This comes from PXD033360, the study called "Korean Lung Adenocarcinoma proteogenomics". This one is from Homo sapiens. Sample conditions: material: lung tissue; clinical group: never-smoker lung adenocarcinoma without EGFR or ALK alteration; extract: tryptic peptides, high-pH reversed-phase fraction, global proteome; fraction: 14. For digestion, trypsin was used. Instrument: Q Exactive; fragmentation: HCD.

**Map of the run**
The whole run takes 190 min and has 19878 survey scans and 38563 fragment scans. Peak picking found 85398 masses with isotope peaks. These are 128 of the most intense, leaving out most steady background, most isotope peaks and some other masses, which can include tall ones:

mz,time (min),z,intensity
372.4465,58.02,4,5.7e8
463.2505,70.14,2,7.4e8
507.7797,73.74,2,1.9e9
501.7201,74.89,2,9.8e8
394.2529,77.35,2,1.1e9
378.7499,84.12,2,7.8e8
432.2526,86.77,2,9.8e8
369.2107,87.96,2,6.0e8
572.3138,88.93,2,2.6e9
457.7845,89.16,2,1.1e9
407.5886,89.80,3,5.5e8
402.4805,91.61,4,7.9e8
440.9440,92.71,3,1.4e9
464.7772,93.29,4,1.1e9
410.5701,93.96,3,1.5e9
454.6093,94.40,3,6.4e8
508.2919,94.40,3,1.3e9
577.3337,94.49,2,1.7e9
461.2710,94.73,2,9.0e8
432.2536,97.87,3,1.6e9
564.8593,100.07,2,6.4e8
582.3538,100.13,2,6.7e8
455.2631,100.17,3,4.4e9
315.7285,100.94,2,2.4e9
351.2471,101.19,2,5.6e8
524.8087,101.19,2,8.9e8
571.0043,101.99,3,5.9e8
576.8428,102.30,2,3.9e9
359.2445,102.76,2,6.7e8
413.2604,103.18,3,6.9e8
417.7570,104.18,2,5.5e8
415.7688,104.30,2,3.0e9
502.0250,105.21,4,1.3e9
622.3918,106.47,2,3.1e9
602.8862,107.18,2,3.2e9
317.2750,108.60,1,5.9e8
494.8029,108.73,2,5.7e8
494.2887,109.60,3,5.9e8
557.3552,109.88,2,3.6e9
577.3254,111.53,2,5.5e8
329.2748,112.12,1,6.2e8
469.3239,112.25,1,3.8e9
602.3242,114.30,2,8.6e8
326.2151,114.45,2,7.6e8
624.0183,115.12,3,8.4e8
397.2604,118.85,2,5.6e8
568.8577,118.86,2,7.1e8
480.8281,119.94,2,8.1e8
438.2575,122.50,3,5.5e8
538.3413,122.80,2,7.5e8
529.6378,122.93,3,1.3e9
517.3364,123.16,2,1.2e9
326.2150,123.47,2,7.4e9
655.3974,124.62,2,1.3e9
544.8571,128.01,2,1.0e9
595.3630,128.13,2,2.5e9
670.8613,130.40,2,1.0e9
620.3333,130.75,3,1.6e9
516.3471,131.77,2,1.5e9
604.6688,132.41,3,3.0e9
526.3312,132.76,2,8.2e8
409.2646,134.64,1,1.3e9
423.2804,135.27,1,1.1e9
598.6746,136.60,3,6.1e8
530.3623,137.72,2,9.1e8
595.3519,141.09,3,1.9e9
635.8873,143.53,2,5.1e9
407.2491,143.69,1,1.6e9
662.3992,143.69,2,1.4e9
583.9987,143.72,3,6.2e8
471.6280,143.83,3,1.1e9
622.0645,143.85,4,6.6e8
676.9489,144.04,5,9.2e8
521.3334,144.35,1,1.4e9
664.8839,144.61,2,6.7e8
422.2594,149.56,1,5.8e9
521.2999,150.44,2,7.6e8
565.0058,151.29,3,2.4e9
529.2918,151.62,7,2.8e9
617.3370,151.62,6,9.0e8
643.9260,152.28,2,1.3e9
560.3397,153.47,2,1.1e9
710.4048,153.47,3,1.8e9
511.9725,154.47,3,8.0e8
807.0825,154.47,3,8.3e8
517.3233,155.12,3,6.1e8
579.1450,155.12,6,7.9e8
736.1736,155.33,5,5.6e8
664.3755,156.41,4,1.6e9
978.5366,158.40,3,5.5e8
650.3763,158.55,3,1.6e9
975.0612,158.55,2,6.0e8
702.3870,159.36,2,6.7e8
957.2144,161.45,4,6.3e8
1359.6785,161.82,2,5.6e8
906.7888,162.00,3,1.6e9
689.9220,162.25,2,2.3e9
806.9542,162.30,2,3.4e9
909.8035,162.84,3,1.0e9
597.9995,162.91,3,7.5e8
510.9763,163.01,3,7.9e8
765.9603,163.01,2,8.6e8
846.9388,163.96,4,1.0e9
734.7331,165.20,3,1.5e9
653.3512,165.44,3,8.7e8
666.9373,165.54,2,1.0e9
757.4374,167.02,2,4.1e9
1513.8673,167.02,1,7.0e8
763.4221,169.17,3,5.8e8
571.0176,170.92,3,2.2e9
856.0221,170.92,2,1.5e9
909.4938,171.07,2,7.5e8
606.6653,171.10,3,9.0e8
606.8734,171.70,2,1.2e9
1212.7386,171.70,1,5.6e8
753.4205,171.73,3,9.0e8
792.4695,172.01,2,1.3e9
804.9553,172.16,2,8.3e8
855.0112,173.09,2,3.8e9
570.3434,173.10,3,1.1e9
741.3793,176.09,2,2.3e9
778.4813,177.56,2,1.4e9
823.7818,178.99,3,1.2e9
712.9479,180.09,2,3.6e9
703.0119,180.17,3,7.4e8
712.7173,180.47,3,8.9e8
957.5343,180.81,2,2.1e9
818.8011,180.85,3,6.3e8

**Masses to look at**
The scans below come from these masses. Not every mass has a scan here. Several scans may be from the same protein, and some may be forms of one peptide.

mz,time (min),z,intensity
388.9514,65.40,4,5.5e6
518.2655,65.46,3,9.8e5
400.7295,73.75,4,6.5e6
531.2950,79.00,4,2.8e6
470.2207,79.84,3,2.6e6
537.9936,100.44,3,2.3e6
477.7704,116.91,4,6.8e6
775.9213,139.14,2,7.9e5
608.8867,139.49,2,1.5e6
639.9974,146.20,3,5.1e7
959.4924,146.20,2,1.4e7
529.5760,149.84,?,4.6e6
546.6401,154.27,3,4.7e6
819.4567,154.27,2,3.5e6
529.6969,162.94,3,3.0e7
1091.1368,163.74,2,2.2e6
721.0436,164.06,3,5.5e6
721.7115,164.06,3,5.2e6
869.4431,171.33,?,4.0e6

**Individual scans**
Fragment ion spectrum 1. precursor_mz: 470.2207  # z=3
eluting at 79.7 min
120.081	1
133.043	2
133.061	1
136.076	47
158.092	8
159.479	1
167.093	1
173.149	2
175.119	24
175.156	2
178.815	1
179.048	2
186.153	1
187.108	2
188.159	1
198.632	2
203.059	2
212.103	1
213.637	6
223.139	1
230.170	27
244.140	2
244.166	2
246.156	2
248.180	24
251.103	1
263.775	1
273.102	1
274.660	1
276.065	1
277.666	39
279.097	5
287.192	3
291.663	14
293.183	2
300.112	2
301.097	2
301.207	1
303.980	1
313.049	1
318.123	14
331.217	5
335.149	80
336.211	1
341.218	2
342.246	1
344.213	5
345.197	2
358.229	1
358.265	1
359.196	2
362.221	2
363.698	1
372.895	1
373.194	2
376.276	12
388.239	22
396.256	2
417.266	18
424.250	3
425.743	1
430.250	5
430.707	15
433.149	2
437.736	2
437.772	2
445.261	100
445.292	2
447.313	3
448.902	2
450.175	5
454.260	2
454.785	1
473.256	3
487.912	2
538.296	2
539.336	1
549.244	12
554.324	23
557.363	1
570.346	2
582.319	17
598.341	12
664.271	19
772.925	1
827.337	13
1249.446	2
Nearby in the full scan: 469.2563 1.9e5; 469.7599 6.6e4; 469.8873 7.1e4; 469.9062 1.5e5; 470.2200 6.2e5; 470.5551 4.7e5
Best candidate: [+229.1629]-TGGHYDVDC[+57.0215]R
Assignment confidence: almost certain
Other contenders: none in contention
Source protein: Transmembrane emp24 domain-containing protein 7 (TMED7, Q9Y3B3) (or a close relative)
Labelled peaks:
ion	m/z
Imm-C(cam)	133.043
Imm-Y	136.076
y1-NH3	158.092
y1	175.119
tag ion	230.170
internal YD-CO	251.103
internal DC[+57.0215]	276.065
internal YD	279.097
b4 2+	291.663
y2-NH3	318.123
b1	331.217
y2	335.149
b5 2+	373.194
b2	388.239
a3	417.266
b6 2+	430.707
y3-NH3	433.149
b3	445.261
y3	450.175
y4	549.244
a4	554.324
b4	582.319
y5	664.271
y6	827.337

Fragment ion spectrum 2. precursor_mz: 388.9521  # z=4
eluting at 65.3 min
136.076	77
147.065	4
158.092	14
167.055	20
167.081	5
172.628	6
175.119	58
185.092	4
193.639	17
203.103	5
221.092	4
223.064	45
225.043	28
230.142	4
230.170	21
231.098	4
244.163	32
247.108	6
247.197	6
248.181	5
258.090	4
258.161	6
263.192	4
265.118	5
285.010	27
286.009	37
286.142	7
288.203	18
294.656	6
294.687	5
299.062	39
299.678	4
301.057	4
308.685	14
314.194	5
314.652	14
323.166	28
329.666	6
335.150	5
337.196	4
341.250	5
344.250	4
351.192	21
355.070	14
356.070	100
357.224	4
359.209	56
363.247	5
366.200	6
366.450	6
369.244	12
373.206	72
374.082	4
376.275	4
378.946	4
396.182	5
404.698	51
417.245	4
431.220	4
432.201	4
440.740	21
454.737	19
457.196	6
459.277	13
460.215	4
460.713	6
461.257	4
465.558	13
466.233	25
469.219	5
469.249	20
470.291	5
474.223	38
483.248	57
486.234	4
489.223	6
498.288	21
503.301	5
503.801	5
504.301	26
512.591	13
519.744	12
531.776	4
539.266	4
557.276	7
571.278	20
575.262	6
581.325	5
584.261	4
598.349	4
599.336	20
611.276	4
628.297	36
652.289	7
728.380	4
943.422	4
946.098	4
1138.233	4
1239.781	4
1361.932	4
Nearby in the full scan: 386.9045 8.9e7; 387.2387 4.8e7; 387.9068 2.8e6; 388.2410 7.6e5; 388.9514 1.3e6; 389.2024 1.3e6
Best candidate: [+229.1629]-RETEYGPC[+57.0215]RR
Assignment confidence: almost certain
Other contenders: none in contention
Source protein: Insulin-like growth factor-binding protein 3 (IGFBP3, P17936)
Labelled peaks:
ion	m/z
Imm-Y	136.076
y1-NH3	158.092
y1	175.119
b1 2+	193.639
internal ET-CO	203.103
internal YG	221.092
tag ion	230.170
internal ET	231.098
internal PC[+57.0215]	258.090
b2 2+	258.161
y4-NH3 2+	286.142
y4 2+	294.656
b3-H2O 2+	299.678
b3 2+	308.685
y2-NH3	314.194
y5-NH3 2+	314.652
y5 2+	323.166
b4 2+	373.206
y6-NH3 2+	396.182
y6 2+	404.698
b5 2+	454.737
y7-H2O 2+	460.215
y7 2+	469.219
y3-NH3	474.223
b6 2+	483.248
b2-NH3	498.288
y8 2+	519.744
b7 2+	531.776
y4-NH3	571.278
y9-H2O 2+	575.262
y9 2+	584.261
b3-H2O	598.349
b3-NH3	599.336
y5-NH3	628.297
b4-NH3	728.380

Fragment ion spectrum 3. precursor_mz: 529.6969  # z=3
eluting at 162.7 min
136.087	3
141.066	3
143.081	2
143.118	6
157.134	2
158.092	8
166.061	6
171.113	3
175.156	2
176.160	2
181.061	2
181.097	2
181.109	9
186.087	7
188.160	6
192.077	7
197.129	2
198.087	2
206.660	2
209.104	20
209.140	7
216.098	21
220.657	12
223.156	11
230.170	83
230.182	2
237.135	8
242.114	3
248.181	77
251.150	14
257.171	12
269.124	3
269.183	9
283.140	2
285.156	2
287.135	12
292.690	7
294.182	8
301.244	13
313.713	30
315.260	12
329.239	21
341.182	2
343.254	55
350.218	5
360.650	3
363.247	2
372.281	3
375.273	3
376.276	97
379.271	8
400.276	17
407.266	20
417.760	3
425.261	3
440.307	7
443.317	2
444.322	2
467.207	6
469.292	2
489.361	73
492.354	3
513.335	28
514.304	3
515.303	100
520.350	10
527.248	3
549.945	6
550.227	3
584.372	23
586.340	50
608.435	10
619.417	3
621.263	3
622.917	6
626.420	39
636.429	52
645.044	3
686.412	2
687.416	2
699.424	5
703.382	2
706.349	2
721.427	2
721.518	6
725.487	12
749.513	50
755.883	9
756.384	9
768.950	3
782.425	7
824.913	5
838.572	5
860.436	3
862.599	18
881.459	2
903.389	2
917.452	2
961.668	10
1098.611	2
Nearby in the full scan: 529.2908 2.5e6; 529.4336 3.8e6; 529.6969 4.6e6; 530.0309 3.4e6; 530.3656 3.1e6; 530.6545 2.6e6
Best candidate: [+229.1629]-LPPVLLVHLK[+229.1629]
Assignment confidence: almost certain
Other contenders: none in contention
Source protein: Ubiquitin carboxyl-terminal hydrolase 8 (USP8, P40818)
Labelled peaks:
ion	m/z
tag ion	230.170
internal PPV	294.182
y3 2+	313.713
a1	315.260
b1	343.254
internal LVH	350.218
y4 2+	363.247
y1	376.276
internal PPVL	407.266
b2	440.307
y2	489.361
internal PPVLL	520.350
a4	608.435
internal PPVLLV	619.417
y9 2+	622.917
y3	626.420
b4	636.429
a5	721.518
y4	725.487
b5	749.513
y5	838.572
b6	862.599
b7	961.668

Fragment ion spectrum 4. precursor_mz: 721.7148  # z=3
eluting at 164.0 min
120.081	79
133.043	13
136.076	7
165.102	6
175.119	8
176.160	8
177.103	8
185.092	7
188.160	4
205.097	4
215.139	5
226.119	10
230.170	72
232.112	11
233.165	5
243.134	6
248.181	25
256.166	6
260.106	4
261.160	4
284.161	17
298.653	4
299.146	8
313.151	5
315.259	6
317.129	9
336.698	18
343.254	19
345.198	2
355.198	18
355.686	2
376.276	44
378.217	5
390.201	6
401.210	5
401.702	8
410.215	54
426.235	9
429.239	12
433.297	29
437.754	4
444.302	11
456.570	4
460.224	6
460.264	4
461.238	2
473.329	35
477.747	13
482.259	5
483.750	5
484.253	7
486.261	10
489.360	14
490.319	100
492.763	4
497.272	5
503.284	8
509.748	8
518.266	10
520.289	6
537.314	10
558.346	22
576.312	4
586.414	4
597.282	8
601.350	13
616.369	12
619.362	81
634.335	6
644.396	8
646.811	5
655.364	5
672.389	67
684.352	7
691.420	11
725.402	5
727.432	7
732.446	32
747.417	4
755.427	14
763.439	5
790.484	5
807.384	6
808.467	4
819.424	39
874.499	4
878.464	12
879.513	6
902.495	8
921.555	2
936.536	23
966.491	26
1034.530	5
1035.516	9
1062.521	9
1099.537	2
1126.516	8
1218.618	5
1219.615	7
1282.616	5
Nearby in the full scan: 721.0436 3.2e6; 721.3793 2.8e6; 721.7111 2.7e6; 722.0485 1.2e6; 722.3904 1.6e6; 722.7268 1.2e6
Best candidate: [+229.1629]-ITNNM[+15.9949]FC[+57.0215]VGFLEGGK[+229.1629] selected as M+2
Assignment confidence: almost certain
Other contenders: none in contention
Source protein: Trypsin-2 (PRSS2, P07478)
Labelled peaks:
ion	m/z
Imm-F	120.081
Imm-C(cam)	133.043
internal GF-CO	177.103
internal GF	205.097
internal LE-CO	215.139
tag ion	230.170
internal C[+57.0215]V-CO	232.112
internal FL-CO	233.165
internal LE	243.134
internal C[+57.0215]V	260.106
internal FL	261.160
a1	315.259
internal C[+57.0215]VG	317.129
b1	343.254
y1	376.276
internal FLE	390.201
y2	433.297
b2	444.302
y3	490.319
b3	558.346
y4-H2O	601.350
y4	619.362
a4	644.396
b4-NH3	655.364
b4	672.389
y5	732.446
b5-CH4SO	755.427
b5	819.424
y6	879.513
b6-CH4SO	902.495
y7	936.536
b6	966.491
b7-CH4SO	1062.521
b7	1126.516
b9-CH4SO	1218.618
b9-CH4SO isotope	1219.615
b9	1282.616

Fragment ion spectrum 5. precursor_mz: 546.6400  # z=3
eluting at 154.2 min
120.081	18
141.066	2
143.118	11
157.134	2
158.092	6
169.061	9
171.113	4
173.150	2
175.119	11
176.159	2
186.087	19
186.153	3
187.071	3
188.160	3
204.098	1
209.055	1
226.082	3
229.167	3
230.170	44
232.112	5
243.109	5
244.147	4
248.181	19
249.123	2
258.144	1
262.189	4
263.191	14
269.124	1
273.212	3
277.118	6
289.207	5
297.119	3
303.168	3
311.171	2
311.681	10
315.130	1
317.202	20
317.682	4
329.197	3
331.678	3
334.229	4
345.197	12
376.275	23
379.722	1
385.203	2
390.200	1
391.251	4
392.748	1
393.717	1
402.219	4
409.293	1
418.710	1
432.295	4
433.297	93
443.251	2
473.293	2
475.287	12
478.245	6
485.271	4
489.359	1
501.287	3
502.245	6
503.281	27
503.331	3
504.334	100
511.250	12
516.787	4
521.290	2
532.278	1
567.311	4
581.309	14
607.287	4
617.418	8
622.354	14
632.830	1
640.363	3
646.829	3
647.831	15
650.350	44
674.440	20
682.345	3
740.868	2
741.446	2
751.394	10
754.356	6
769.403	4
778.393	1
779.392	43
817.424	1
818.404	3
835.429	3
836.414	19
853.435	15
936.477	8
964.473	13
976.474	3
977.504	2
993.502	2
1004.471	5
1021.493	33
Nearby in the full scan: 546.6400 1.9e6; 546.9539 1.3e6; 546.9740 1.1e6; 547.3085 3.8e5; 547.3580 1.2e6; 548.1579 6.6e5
Best candidate: [+229.1629]-SWFEGQGLAGK[+229.1629]
Assignment confidence: almost certain
Other contenders: none in contention
Source protein: Protein unc-45 homolog A (UNC45A, Q9H3U1)
Labelled peaks:
ion	m/z
Imm-F	120.081
internal GL-CO	143.118
internal GQ-CO	158.092
internal EG-H2O	169.061
internal GL	171.113
internal GQ	186.087
internal EG	187.071
tag ion	230.170
internal GQG	243.109
internal FE-CO	249.123
internal FE	277.118
a1	289.207
internal EGQ-H2O	297.119
internal EGQ	315.130
b1	317.202
y1	376.275
y2	433.297
a2	475.287
b2-H2O	485.271
b2	503.281
y3	504.334
y4	617.418
a3	622.354
b3	650.350
y5	674.440
a4	751.394
b4	779.392
b5-H2O	818.404
b5	836.414
a6	936.477
b6	964.473
a7	993.502
b7-NH3	1004.471
b7	1021.493
Apparently also in the isolation window: [+229.1629]-DGVREVFEMATR, 3+, precursor 546.95. Ions: y1 175.119, b2 402.219, y4 478.245, b3 501.287, y5 607.287, y6 754.356

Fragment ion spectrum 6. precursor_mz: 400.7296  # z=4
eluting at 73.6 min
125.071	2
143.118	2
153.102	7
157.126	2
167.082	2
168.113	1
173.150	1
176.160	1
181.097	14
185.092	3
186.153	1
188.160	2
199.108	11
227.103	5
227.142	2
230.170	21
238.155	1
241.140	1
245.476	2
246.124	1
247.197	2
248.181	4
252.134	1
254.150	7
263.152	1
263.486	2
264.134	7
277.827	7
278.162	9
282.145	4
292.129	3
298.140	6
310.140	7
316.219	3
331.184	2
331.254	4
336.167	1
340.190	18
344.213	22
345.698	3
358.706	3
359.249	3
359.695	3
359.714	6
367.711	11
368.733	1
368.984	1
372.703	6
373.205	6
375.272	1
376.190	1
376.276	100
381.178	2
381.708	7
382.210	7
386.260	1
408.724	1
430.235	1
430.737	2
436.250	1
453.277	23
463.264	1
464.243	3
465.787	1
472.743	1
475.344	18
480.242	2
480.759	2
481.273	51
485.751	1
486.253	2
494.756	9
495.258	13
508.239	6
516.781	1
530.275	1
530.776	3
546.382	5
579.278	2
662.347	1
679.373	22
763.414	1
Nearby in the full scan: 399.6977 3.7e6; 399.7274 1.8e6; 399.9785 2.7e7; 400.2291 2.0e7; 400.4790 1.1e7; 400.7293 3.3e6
Best candidate: [+229.1629]-NHPM[+15.9949]TPEAVK[+229.1629] selected as M+2
Assignment confidence: more likely than not
Other contenders: [+229.1629]-NHPTM[+15.9949]PEAVK[+229.1629] selected as M+2 (less likely); [+229.1629]-NHP[+15.9949]MTPEAVK[+229.1629] selected as M+2 (less likely); [+229.1629]-NHPMTP[+15.9949]EAVK[+229.1629] selected as M+2 (less likely)
Source protein: Peroxisomal multifunctional enzyme type 2 (HSD17B4, P51659), if the peptide is right
Labelled peaks (top candidate):
ion	m/z
internal TP-H2O	181.097
internal TP	199.108
internal PE	227.103
tag ion	230.170
b2 2+	241.140
internal PEA	298.140
a1	316.219
b1	344.213
y1-NH3	359.249
y1	376.276
a2	453.277
b2-H2O	463.264
b2-NH3	464.243
y2	475.344
b2	481.273
y3	546.382

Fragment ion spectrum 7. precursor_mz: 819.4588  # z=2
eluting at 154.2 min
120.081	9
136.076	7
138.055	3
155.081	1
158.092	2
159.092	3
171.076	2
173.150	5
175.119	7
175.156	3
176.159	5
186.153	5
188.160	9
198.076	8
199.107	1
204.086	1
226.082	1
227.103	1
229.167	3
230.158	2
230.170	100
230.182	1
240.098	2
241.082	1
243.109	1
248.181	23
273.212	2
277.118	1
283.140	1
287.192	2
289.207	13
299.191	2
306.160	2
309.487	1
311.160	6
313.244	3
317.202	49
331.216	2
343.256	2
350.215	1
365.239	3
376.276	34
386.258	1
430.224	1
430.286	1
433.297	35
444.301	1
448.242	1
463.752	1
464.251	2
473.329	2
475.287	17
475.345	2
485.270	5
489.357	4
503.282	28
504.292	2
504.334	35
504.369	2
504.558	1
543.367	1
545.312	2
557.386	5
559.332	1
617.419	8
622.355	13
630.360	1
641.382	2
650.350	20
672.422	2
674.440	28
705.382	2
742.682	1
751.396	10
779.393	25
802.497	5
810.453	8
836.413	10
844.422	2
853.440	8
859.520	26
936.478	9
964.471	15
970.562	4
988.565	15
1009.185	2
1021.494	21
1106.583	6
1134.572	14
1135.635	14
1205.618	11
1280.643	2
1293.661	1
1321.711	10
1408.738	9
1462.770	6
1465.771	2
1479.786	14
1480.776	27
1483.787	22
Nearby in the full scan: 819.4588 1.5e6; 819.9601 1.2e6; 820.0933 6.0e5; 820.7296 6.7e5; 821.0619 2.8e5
Same neutral mass as scan 5, at another charge and at about the same time. Shared peaks include that scan's b5, b6, b7, y1, y2, y3, y4 and y5.
Best candidate: [+229.1629]-SWFEGQGLAGK[+229.1629]
Assignment confidence: almost certain
Other contenders: none in contention
Source protein: Protein unc-45 homolog A (UNC45A, Q9H3U1)
Labelled peaks:
ion	m/z
Imm-F	120.081
Imm-W	159.092
tag ion	230.170
internal GQG	243.109
internal FE	277.118
a1	289.207
b1	317.202
y1	376.276
y2	433.297
a2	475.287
b2-H2O	485.270
b2	503.282
y3	504.334
y4	617.419
a3	622.355
b3	650.350
y5	674.440
a4	751.396
b4	779.393
y6	802.497
p-H2O 2+	810.453
b5	836.413
y7	859.520
a6	936.478
b6	964.471
y8	988.565
b7	1021.494
a8	1106.583
b8	1134.572
y9	1135.635
b9	1205.618
y10	1321.711

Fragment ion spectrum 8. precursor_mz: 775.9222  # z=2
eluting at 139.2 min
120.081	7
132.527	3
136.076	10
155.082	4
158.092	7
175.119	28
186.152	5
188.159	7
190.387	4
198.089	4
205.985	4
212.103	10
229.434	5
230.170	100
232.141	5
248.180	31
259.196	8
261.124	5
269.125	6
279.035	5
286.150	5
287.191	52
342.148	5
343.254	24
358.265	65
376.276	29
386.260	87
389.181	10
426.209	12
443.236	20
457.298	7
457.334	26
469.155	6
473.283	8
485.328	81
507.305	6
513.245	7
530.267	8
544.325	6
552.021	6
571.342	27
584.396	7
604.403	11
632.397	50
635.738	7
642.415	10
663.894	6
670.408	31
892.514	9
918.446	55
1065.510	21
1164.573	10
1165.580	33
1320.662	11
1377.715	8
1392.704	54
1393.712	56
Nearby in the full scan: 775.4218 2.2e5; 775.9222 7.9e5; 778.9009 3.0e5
Best candidate: [+229.1629]-GVVFPYQSPNGR selected as M+1
Assignment confidence: almost certain
Other contenders: none in contention
Source protein: Hyaluronan and proteoglycan link protein 3 (HAPLN3, Q96S86)
Labelled peaks:
ion	m/z
Imm-F	120.081
Imm-Y	136.076
y1-NH3	158.092
y1	175.119
internal PN	212.103
tag ion	230.170
y2	232.141
a1	259.196
internal PY	261.124
internal PNG	269.125
b1	287.191
a2	358.265
b2	386.260
internal PYQ	389.181
y4-NH3	426.209
y4	443.236
a3	457.334
b3	485.328
y5-NH3	513.245
y5	530.267
a4	604.403
b4	632.397
b6	892.514
y8	918.446
y9	1065.510
y10	1164.573
y10 isotope	1165.580

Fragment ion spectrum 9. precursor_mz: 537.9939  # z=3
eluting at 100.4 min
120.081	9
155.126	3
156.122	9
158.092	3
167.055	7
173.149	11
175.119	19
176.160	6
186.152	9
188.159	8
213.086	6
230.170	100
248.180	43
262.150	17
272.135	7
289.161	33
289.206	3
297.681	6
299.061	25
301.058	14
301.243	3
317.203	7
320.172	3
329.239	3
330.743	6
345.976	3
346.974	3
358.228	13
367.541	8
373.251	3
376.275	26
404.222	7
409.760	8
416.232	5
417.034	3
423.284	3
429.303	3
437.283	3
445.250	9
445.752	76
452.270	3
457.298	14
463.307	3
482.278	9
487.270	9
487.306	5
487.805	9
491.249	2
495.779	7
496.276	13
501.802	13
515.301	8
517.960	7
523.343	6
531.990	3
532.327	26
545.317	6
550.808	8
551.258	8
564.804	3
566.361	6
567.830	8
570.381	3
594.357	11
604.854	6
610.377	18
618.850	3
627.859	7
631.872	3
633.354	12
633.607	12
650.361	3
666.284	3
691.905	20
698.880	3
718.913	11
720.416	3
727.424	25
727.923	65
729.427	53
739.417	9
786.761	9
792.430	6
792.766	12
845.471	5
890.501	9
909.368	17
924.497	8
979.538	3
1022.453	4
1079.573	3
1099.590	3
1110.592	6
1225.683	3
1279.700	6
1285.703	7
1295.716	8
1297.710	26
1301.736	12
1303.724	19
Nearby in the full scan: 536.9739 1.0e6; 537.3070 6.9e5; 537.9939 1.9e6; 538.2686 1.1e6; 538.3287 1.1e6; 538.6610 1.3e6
Best candidate: [+229.1629]-SAK[+229.1629]QFESK[+229.1629]
Assignment confidence: less likely
Other contenders: [+229.1629]-SAK[+229.1629]QEFSK[+229.1629] (less likely)
These differ by one swap of neighbours.
Source protein: E3 ubiquitin-protein ligase makorin-1 (MKRN1, Q9UHC7), if the peptide is right
Labelled peaks (top candidate):
ion	m/z
Imm-F	120.081
tag ion	230.170
a1	289.206
b1	317.203
b3 2+	373.251
y1	376.275
b4 2+	437.283
y2	463.307
b5-H2O 2+	501.802
p-H2O 3+	531.990
b7 2+	618.850
y4	739.417

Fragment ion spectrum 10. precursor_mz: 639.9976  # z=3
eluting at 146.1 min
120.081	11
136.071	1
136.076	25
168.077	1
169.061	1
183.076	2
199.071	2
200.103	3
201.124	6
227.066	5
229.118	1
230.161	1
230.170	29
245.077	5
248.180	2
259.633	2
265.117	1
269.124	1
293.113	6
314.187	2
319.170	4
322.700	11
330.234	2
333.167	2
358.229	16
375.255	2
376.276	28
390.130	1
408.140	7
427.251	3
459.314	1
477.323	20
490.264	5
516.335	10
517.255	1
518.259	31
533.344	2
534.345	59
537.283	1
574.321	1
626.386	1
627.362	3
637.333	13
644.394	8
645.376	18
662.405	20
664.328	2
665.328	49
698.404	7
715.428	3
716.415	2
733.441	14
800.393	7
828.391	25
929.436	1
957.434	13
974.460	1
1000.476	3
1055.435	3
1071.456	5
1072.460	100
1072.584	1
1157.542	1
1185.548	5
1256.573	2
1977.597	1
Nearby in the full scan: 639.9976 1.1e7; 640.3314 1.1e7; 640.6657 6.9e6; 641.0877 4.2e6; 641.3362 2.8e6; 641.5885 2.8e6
Best candidate: [+229.1629]-QC[+57.0215]FYEDIAQGTK[+229.1629]
Assignment confidence: almost certain
Other contenders: none in contention
Source protein: Transmembrane emp24 domain-containing protein 7 (TMED7, Q9Y3B3) (or a close relative)
Labelled peaks:
ion	m/z
Imm-F	120.081
Imm-Y	136.076
internal AQ	200.103
internal DI-CO	201.124
internal ED-H2O	227.066
internal DI	229.118
y2-H2O 2+	230.161
tag ion	230.170
internal ED	245.077
internal YE-CO	265.117
internal YE	293.113
y4-H2O 2+	322.700
a1	330.234
b1	358.229
y1	376.276
internal YED-H2O	390.130
internal YED	408.140
y2-H2O	459.314
y2	477.323
a2	490.264
y3-H2O	516.335
b2	518.259
y3	534.345
y8-NH3 2+	537.283
a3	637.333
y4-H2O	644.394
y4-NH3	645.376
y4	662.405
b3	665.328
y5-H2O	715.428
y5-NH3	716.415
y5	733.441
a4	800.393
b4	828.391
a5	929.436
b5	957.434
b6-NH3	1055.435
b6	1072.460
y8-H2O	1072.584
b7	1185.548
b8	1256.573

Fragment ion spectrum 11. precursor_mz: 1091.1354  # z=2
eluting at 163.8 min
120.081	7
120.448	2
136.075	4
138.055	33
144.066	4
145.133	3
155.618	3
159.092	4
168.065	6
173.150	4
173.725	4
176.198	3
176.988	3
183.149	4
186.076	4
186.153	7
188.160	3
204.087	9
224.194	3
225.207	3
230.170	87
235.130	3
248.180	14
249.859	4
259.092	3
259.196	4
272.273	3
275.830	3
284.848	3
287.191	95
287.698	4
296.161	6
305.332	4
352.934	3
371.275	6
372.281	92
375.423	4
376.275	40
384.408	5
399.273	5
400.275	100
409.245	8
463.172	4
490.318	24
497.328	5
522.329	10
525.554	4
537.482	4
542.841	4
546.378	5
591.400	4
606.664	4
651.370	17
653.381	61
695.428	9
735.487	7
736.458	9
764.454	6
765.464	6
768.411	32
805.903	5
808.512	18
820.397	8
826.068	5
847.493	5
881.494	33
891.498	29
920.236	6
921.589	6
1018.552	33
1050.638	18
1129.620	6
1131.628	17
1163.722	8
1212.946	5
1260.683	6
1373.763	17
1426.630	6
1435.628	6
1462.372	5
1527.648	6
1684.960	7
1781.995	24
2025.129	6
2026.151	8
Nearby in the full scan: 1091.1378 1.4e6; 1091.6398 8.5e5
Best candidate: [+229.1629]-GLPPTLLELHLDYNK[+229.1629]
Assignment confidence: almost certain
Other contenders: none in contention
Source protein: Asporin (ASPN, Q9BXN1)
Labelled peaks:
ion	m/z
Imm-Y	136.075
tag ion	230.170
a1	259.196
b1	287.191
internal PPT	296.161
a2	372.281
y1	376.275
b2	400.275
internal LPPT	409.245
y2	490.318
b3	497.328
internal PPTLL	522.329
internal PPTLLE	651.370
y3	653.381
b5	695.428
y4	768.411
b6	808.512
y5	881.494
y13 2+	891.498
b7	921.589
y6	1018.552
b8	1050.638
y7	1131.628
b9	1163.722
y8	1260.683
y9	1373.763
y12	1684.960
y13	1781.995

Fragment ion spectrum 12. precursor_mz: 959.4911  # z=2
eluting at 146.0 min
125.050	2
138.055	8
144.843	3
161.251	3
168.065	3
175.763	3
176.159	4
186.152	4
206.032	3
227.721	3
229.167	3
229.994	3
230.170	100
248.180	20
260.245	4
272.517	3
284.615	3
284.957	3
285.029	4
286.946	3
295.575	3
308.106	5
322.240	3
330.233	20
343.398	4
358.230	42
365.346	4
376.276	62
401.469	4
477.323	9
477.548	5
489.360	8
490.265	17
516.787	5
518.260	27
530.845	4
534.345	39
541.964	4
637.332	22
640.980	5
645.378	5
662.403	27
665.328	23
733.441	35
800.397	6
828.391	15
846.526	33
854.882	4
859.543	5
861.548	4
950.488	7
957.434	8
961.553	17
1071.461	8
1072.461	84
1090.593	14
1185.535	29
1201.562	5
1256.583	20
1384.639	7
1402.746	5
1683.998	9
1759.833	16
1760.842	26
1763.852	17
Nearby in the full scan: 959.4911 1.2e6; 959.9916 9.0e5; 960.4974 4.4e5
Same neutral mass as scan 10, in a different charge state and at about the same time. Shared peaks include that scan's b6, b7, b8, y1, y2, y3, y4 and y5.
Best candidate: [+229.1629]-QC[+57.0215]FYEDIAQGTK[+229.1629]
Assignment confidence: almost certain
Other contenders: none in contention
Source protein: Transmembrane emp24 domain-containing protein 7 (TMED7, Q9Y3B3) (or a close relative)
Labelled peaks:
ion	m/z
tag ion	230.170
internal C[+57.0215]F	308.106
a1	330.233
b1	358.230
y1	376.276
y2	477.323
a2	490.265
b2	518.260
y3	534.345
a3	637.332
y4-NH3	645.378
y4	662.403
b3	665.328
y5	733.441
a4	800.397
b4	828.391
y6	846.526
p-H2O 2+	950.488
b5	957.434
y7	961.553
b6	1072.461
y8	1090.593
b7	1185.535
b8	1256.583
b9	1384.639

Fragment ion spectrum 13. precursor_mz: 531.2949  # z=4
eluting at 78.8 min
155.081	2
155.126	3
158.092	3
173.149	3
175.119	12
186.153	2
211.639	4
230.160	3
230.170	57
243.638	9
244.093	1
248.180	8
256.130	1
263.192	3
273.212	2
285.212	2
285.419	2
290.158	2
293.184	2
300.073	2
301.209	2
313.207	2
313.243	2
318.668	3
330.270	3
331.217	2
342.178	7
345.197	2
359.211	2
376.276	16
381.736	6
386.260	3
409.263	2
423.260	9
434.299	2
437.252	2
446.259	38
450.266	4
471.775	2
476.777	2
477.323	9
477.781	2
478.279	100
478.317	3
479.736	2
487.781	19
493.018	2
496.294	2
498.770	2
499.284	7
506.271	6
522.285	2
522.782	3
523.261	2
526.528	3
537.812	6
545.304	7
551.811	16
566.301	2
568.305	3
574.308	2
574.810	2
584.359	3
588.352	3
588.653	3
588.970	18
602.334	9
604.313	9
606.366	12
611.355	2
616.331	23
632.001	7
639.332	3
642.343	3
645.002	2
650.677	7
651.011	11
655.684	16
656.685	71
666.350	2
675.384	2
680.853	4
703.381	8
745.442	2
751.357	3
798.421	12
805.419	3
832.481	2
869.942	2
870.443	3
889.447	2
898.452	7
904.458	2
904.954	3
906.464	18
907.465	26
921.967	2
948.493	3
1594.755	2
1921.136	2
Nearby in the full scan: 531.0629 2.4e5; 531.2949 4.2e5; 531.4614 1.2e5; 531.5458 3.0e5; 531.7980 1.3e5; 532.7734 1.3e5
Best candidate: [+229.1629]-EK[+229.1629]EEQEERETK[+229.1629]
Assignment confidence: almost certain
Other contenders: none in contention
Source protein: Immunoglobulin delta heavy chain (P0DOX3) (or a close relative)
Labelled peaks:
ion	m/z
y2-H2O 2+	230.160
tag ion	230.170
a1	331.217
b1	359.211
y1	376.276
y4 2+	381.736
b3 2+	423.260
y5-H2O 2+	437.252
y5 2+	446.259
y2	477.323
b4 2+	487.781
b8 3+	506.271
b5 2+	551.811
y7-NH3 2+	566.301
y7 2+	574.810
y3-H2O	588.352
y10 3+	588.653
y3	606.366
b6 2+	616.331
y8 2+	639.332
b7 2+	680.853
y4-NH3	745.442

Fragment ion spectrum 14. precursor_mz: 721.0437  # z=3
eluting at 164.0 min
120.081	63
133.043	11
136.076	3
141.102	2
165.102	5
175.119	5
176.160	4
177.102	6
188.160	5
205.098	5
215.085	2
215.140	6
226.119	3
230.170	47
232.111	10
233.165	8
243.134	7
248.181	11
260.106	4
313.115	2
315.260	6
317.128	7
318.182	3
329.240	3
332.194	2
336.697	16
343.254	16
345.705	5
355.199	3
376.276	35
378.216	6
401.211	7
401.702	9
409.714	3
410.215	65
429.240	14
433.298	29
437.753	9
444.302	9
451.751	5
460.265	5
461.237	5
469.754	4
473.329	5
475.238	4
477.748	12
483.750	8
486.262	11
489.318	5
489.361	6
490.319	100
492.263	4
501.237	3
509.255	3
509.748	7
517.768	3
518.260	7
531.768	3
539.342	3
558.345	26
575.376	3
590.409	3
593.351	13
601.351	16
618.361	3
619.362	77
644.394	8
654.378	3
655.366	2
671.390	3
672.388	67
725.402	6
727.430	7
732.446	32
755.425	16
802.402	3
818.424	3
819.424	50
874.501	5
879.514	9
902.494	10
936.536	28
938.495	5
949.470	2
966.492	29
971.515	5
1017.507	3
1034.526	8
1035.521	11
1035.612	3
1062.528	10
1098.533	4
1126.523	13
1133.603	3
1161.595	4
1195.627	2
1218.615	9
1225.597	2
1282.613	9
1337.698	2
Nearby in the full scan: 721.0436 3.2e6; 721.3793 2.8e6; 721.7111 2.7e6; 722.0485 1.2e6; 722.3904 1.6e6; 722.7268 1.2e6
Best candidate: [+229.1629]-ITNNM[+15.9949]FC[+57.0215]VGFLEGGK[+229.1629]
Assignment confidence: almost certain
Other contenders: none in contention
Source protein: Trypsin-2 (PRSS2, P07478)
Labelled peaks:
ion	m/z
Imm-F	120.081
Imm-C(cam)	133.043
internal GF-CO	177.102
internal GF	205.098
internal LE-CO	215.140
tag ion	230.170
internal C[+57.0215]V-CO	232.111
internal LE	243.134
internal C[+57.0215]V	260.106
a1	315.260
internal C[+57.0215]VG	317.128
internal GFL	318.182
b1	343.254
y1	376.276
y2	433.298
b2	444.302
y3	490.319
b3	558.345
y4-H2O	601.351
y4	619.362
a4	644.394
b4-H2O	654.378
b4-NH3	655.366
b4	672.388
y5	732.446
b5-CH4SO	755.425
y12 2+	802.402
b5	819.424
y6	879.514
b6-CH4SO	902.494
y7	936.536
a6	938.495
b6-NH3	949.470
b6	966.492
y8	1035.612
b7-CH4SO	1062.528
a7	1098.533
b7	1126.523
b8-CH4SO	1161.595
y9	1195.627
b9-CH4SO	1218.615
b8	1225.597
b9	1282.613

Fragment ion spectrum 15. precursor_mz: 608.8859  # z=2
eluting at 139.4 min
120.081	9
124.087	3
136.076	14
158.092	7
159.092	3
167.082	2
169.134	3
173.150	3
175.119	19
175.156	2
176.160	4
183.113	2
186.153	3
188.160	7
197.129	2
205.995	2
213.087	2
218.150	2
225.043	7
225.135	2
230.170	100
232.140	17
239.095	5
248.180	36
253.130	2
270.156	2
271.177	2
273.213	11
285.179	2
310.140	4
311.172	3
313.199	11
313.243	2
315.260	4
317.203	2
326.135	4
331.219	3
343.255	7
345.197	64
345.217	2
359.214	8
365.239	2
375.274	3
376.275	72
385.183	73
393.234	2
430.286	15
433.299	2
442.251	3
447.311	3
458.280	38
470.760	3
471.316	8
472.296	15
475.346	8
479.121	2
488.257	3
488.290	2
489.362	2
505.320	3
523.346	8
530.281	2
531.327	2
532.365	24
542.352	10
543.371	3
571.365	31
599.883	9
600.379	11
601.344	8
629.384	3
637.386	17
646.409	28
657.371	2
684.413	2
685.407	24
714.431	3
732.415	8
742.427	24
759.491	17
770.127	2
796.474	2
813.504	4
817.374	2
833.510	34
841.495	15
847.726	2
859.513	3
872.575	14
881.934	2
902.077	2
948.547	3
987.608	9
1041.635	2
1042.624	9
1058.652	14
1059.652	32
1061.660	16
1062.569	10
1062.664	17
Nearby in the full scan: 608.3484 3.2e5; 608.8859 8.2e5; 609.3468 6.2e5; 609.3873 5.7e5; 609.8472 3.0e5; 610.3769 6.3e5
Best candidate: [+229.1629]-DLLNGVK[+229.1629]
Assignment confidence: almost certain
Other contenders: none in contention
Source protein: Hyaluronan and proteoglycan link protein 3 (HAPLN3, Q96S86) (or a close relative)
Labelled peaks:
ion	m/z
tag ion	230.170
a1	317.203
b1	345.197
y1	376.275
a2	430.286
b2	458.280
y2	475.346
y3	532.365
a3	543.371
b3	571.365
p-H2O 2+	599.883
p-H2O 2+ isotope	600.379
y4-NH3	629.384
y4	646.409
b4	685.407
a5	714.431
b5	742.427
y5	759.491
a6	813.504
b6	841.495
y6	872.575

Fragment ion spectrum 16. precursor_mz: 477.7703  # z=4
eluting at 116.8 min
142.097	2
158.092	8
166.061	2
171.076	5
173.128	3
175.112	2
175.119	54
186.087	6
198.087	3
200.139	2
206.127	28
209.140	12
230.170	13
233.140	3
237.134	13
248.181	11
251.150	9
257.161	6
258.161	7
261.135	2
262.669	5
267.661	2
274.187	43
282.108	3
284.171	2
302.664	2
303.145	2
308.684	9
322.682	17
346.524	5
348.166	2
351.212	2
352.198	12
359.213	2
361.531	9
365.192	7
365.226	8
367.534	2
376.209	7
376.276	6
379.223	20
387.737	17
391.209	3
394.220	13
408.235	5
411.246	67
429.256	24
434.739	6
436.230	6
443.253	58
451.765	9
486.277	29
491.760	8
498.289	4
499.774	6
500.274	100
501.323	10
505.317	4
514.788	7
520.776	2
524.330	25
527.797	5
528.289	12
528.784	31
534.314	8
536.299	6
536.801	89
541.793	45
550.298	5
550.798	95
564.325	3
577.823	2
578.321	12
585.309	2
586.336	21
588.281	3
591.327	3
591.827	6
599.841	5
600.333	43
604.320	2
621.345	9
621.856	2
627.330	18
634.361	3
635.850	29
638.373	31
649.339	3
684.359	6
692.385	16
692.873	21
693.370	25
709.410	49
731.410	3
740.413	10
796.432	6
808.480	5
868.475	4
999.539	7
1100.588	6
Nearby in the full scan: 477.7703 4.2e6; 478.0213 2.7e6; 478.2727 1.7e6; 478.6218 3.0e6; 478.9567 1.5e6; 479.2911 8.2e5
Best candidate: [+229.1629]-ERELQNTVANLHVR
Assignment confidence: almost certain
Other contenders: none in contention
Source protein: Secretory carrier-associated membrane protein 2 (SCAMP2, O15127)
Labelled peaks:
ion	m/z
y1-NH3	158.092
y1	175.119
internal AN	186.087
y3 2+	206.127
internal HV-CO	209.140
tag ion	230.170
internal HV	237.134
internal LH	251.150
y2-NH3	257.161
b2 2+	258.161
y4 2+	262.669
y2	274.187
b3 2+	322.682
b1	359.213
internal NLH	365.192
b4 2+	379.223
y3-NH3	394.220
y3	411.246
b5-NH3 2+	434.739
internal ANLH	436.230
b5 2+	443.253
b6-NH3 2+	491.760
b2-NH3	498.289
b6 2+	500.274
y4	524.330
b7-H2O 2+	541.793
b7 2+	550.798
b8-H2O 2+	591.327
b8 2+	600.333
y5-NH3	621.345
b3-NH3	627.330
b9 2+	635.850
y5	638.373
b10-NH3 2+	684.359
y6-NH3	692.385
b10 2+	692.873
b10 2+ isotope	693.370
y6	709.410
b4-NH3	740.413
y7	808.480
b5-NH3	868.475
b6	999.539
b7	1100.588

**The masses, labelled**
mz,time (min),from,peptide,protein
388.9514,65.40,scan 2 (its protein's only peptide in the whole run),[+229.1629]-RETEYGPC[+57.0215]RR,IGFBP3 (rests on one peptide)
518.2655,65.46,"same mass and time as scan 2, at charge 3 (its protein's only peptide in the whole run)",[+229.1629]-RETEYGPC[+57.0215]RR,IGFBP3 (rests on one peptide)
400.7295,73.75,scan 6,[+229.1629]-NHPM[+15.9949]TPEAVK[+229.1629] selected as M+2 (uncertain),"HSD17B4, if the peptide is right"
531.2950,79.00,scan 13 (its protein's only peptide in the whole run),[+229.1629]-EK[+229.1629]EEQEERETK[+229.1629],Immunoglobulin delta heavy chain (P0DOX3) (or a close relative) (rests on one peptide)
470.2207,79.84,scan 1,[+229.1629]-TGGHYDVDC[+57.0215]R,TMED7 (or a close relative)
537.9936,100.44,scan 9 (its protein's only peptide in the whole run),[+229.1629]-SAK[+229.1629]QFESK[+229.1629] (only a guess),"MKRN1, if the peptide is right (rests on one peptide)"
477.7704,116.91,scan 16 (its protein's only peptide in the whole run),[+229.1629]-ERELQNTVANLHVR,SCAMP2 (rests on one peptide)
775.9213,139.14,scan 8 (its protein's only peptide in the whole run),[+229.1629]-GVVFPYQSPNGR selected as M+1,HAPLN3 (rests on one peptide)
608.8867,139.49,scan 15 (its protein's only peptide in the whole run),[+229.1629]-DLLNGVK[+229.1629],HAPLN3 (or a close relative) (rests on one peptide)
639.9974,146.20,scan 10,[+229.1629]-QC[+57.0215]FYEDIAQGTK[+229.1629],TMED7 (or a close relative)
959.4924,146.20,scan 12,[+229.1629]-QC[+57.0215]FYEDIAQGTK[+229.1629],TMED7 (or a close relative)
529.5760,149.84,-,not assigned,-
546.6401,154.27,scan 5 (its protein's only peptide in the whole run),[+229.1629]-SWFEGQGLAGK[+229.1629],UNC45A (rests on one peptide)
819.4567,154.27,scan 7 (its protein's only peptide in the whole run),[+229.1629]-SWFEGQGLAGK[+229.1629],UNC45A (rests on one peptide)
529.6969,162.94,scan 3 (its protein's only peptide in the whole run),[+229.1629]-LPPVLLVHLK[+229.1629],USP8 (rests on one peptide)
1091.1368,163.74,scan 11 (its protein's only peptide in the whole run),[+229.1629]-GLPPTLLELHLDYNK[+229.1629],ASPN (rests on one peptide)
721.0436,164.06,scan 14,[+229.1629]-ITNNM[+15.9949]FC[+57.0215]VGFLEGGK[+229.1629],PRSS2
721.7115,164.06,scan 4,[+229.1629]-ITNNM[+15.9949]FC[+57.0215]VGFLEGGK[+229.1629] selected as M+2,PRSS2
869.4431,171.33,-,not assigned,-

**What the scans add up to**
- Scans 1, 10 and 12: 2 peptides of Transmembrane emp24 domain-containing protein 7 (TMED7, Q9Y3B3). These scans cover residues 47-58 and 67-76 of its 224 residues. Each could also come from a close relative.
- Scans 8 and 15: 2 peptides of Hyaluronan and proteoglycan link protein 3 (HAPLN3, Q96S86). These scans cover residues 42-48 and 165-176 of its 360 residues. 1 of the peptides could also come from a close relative.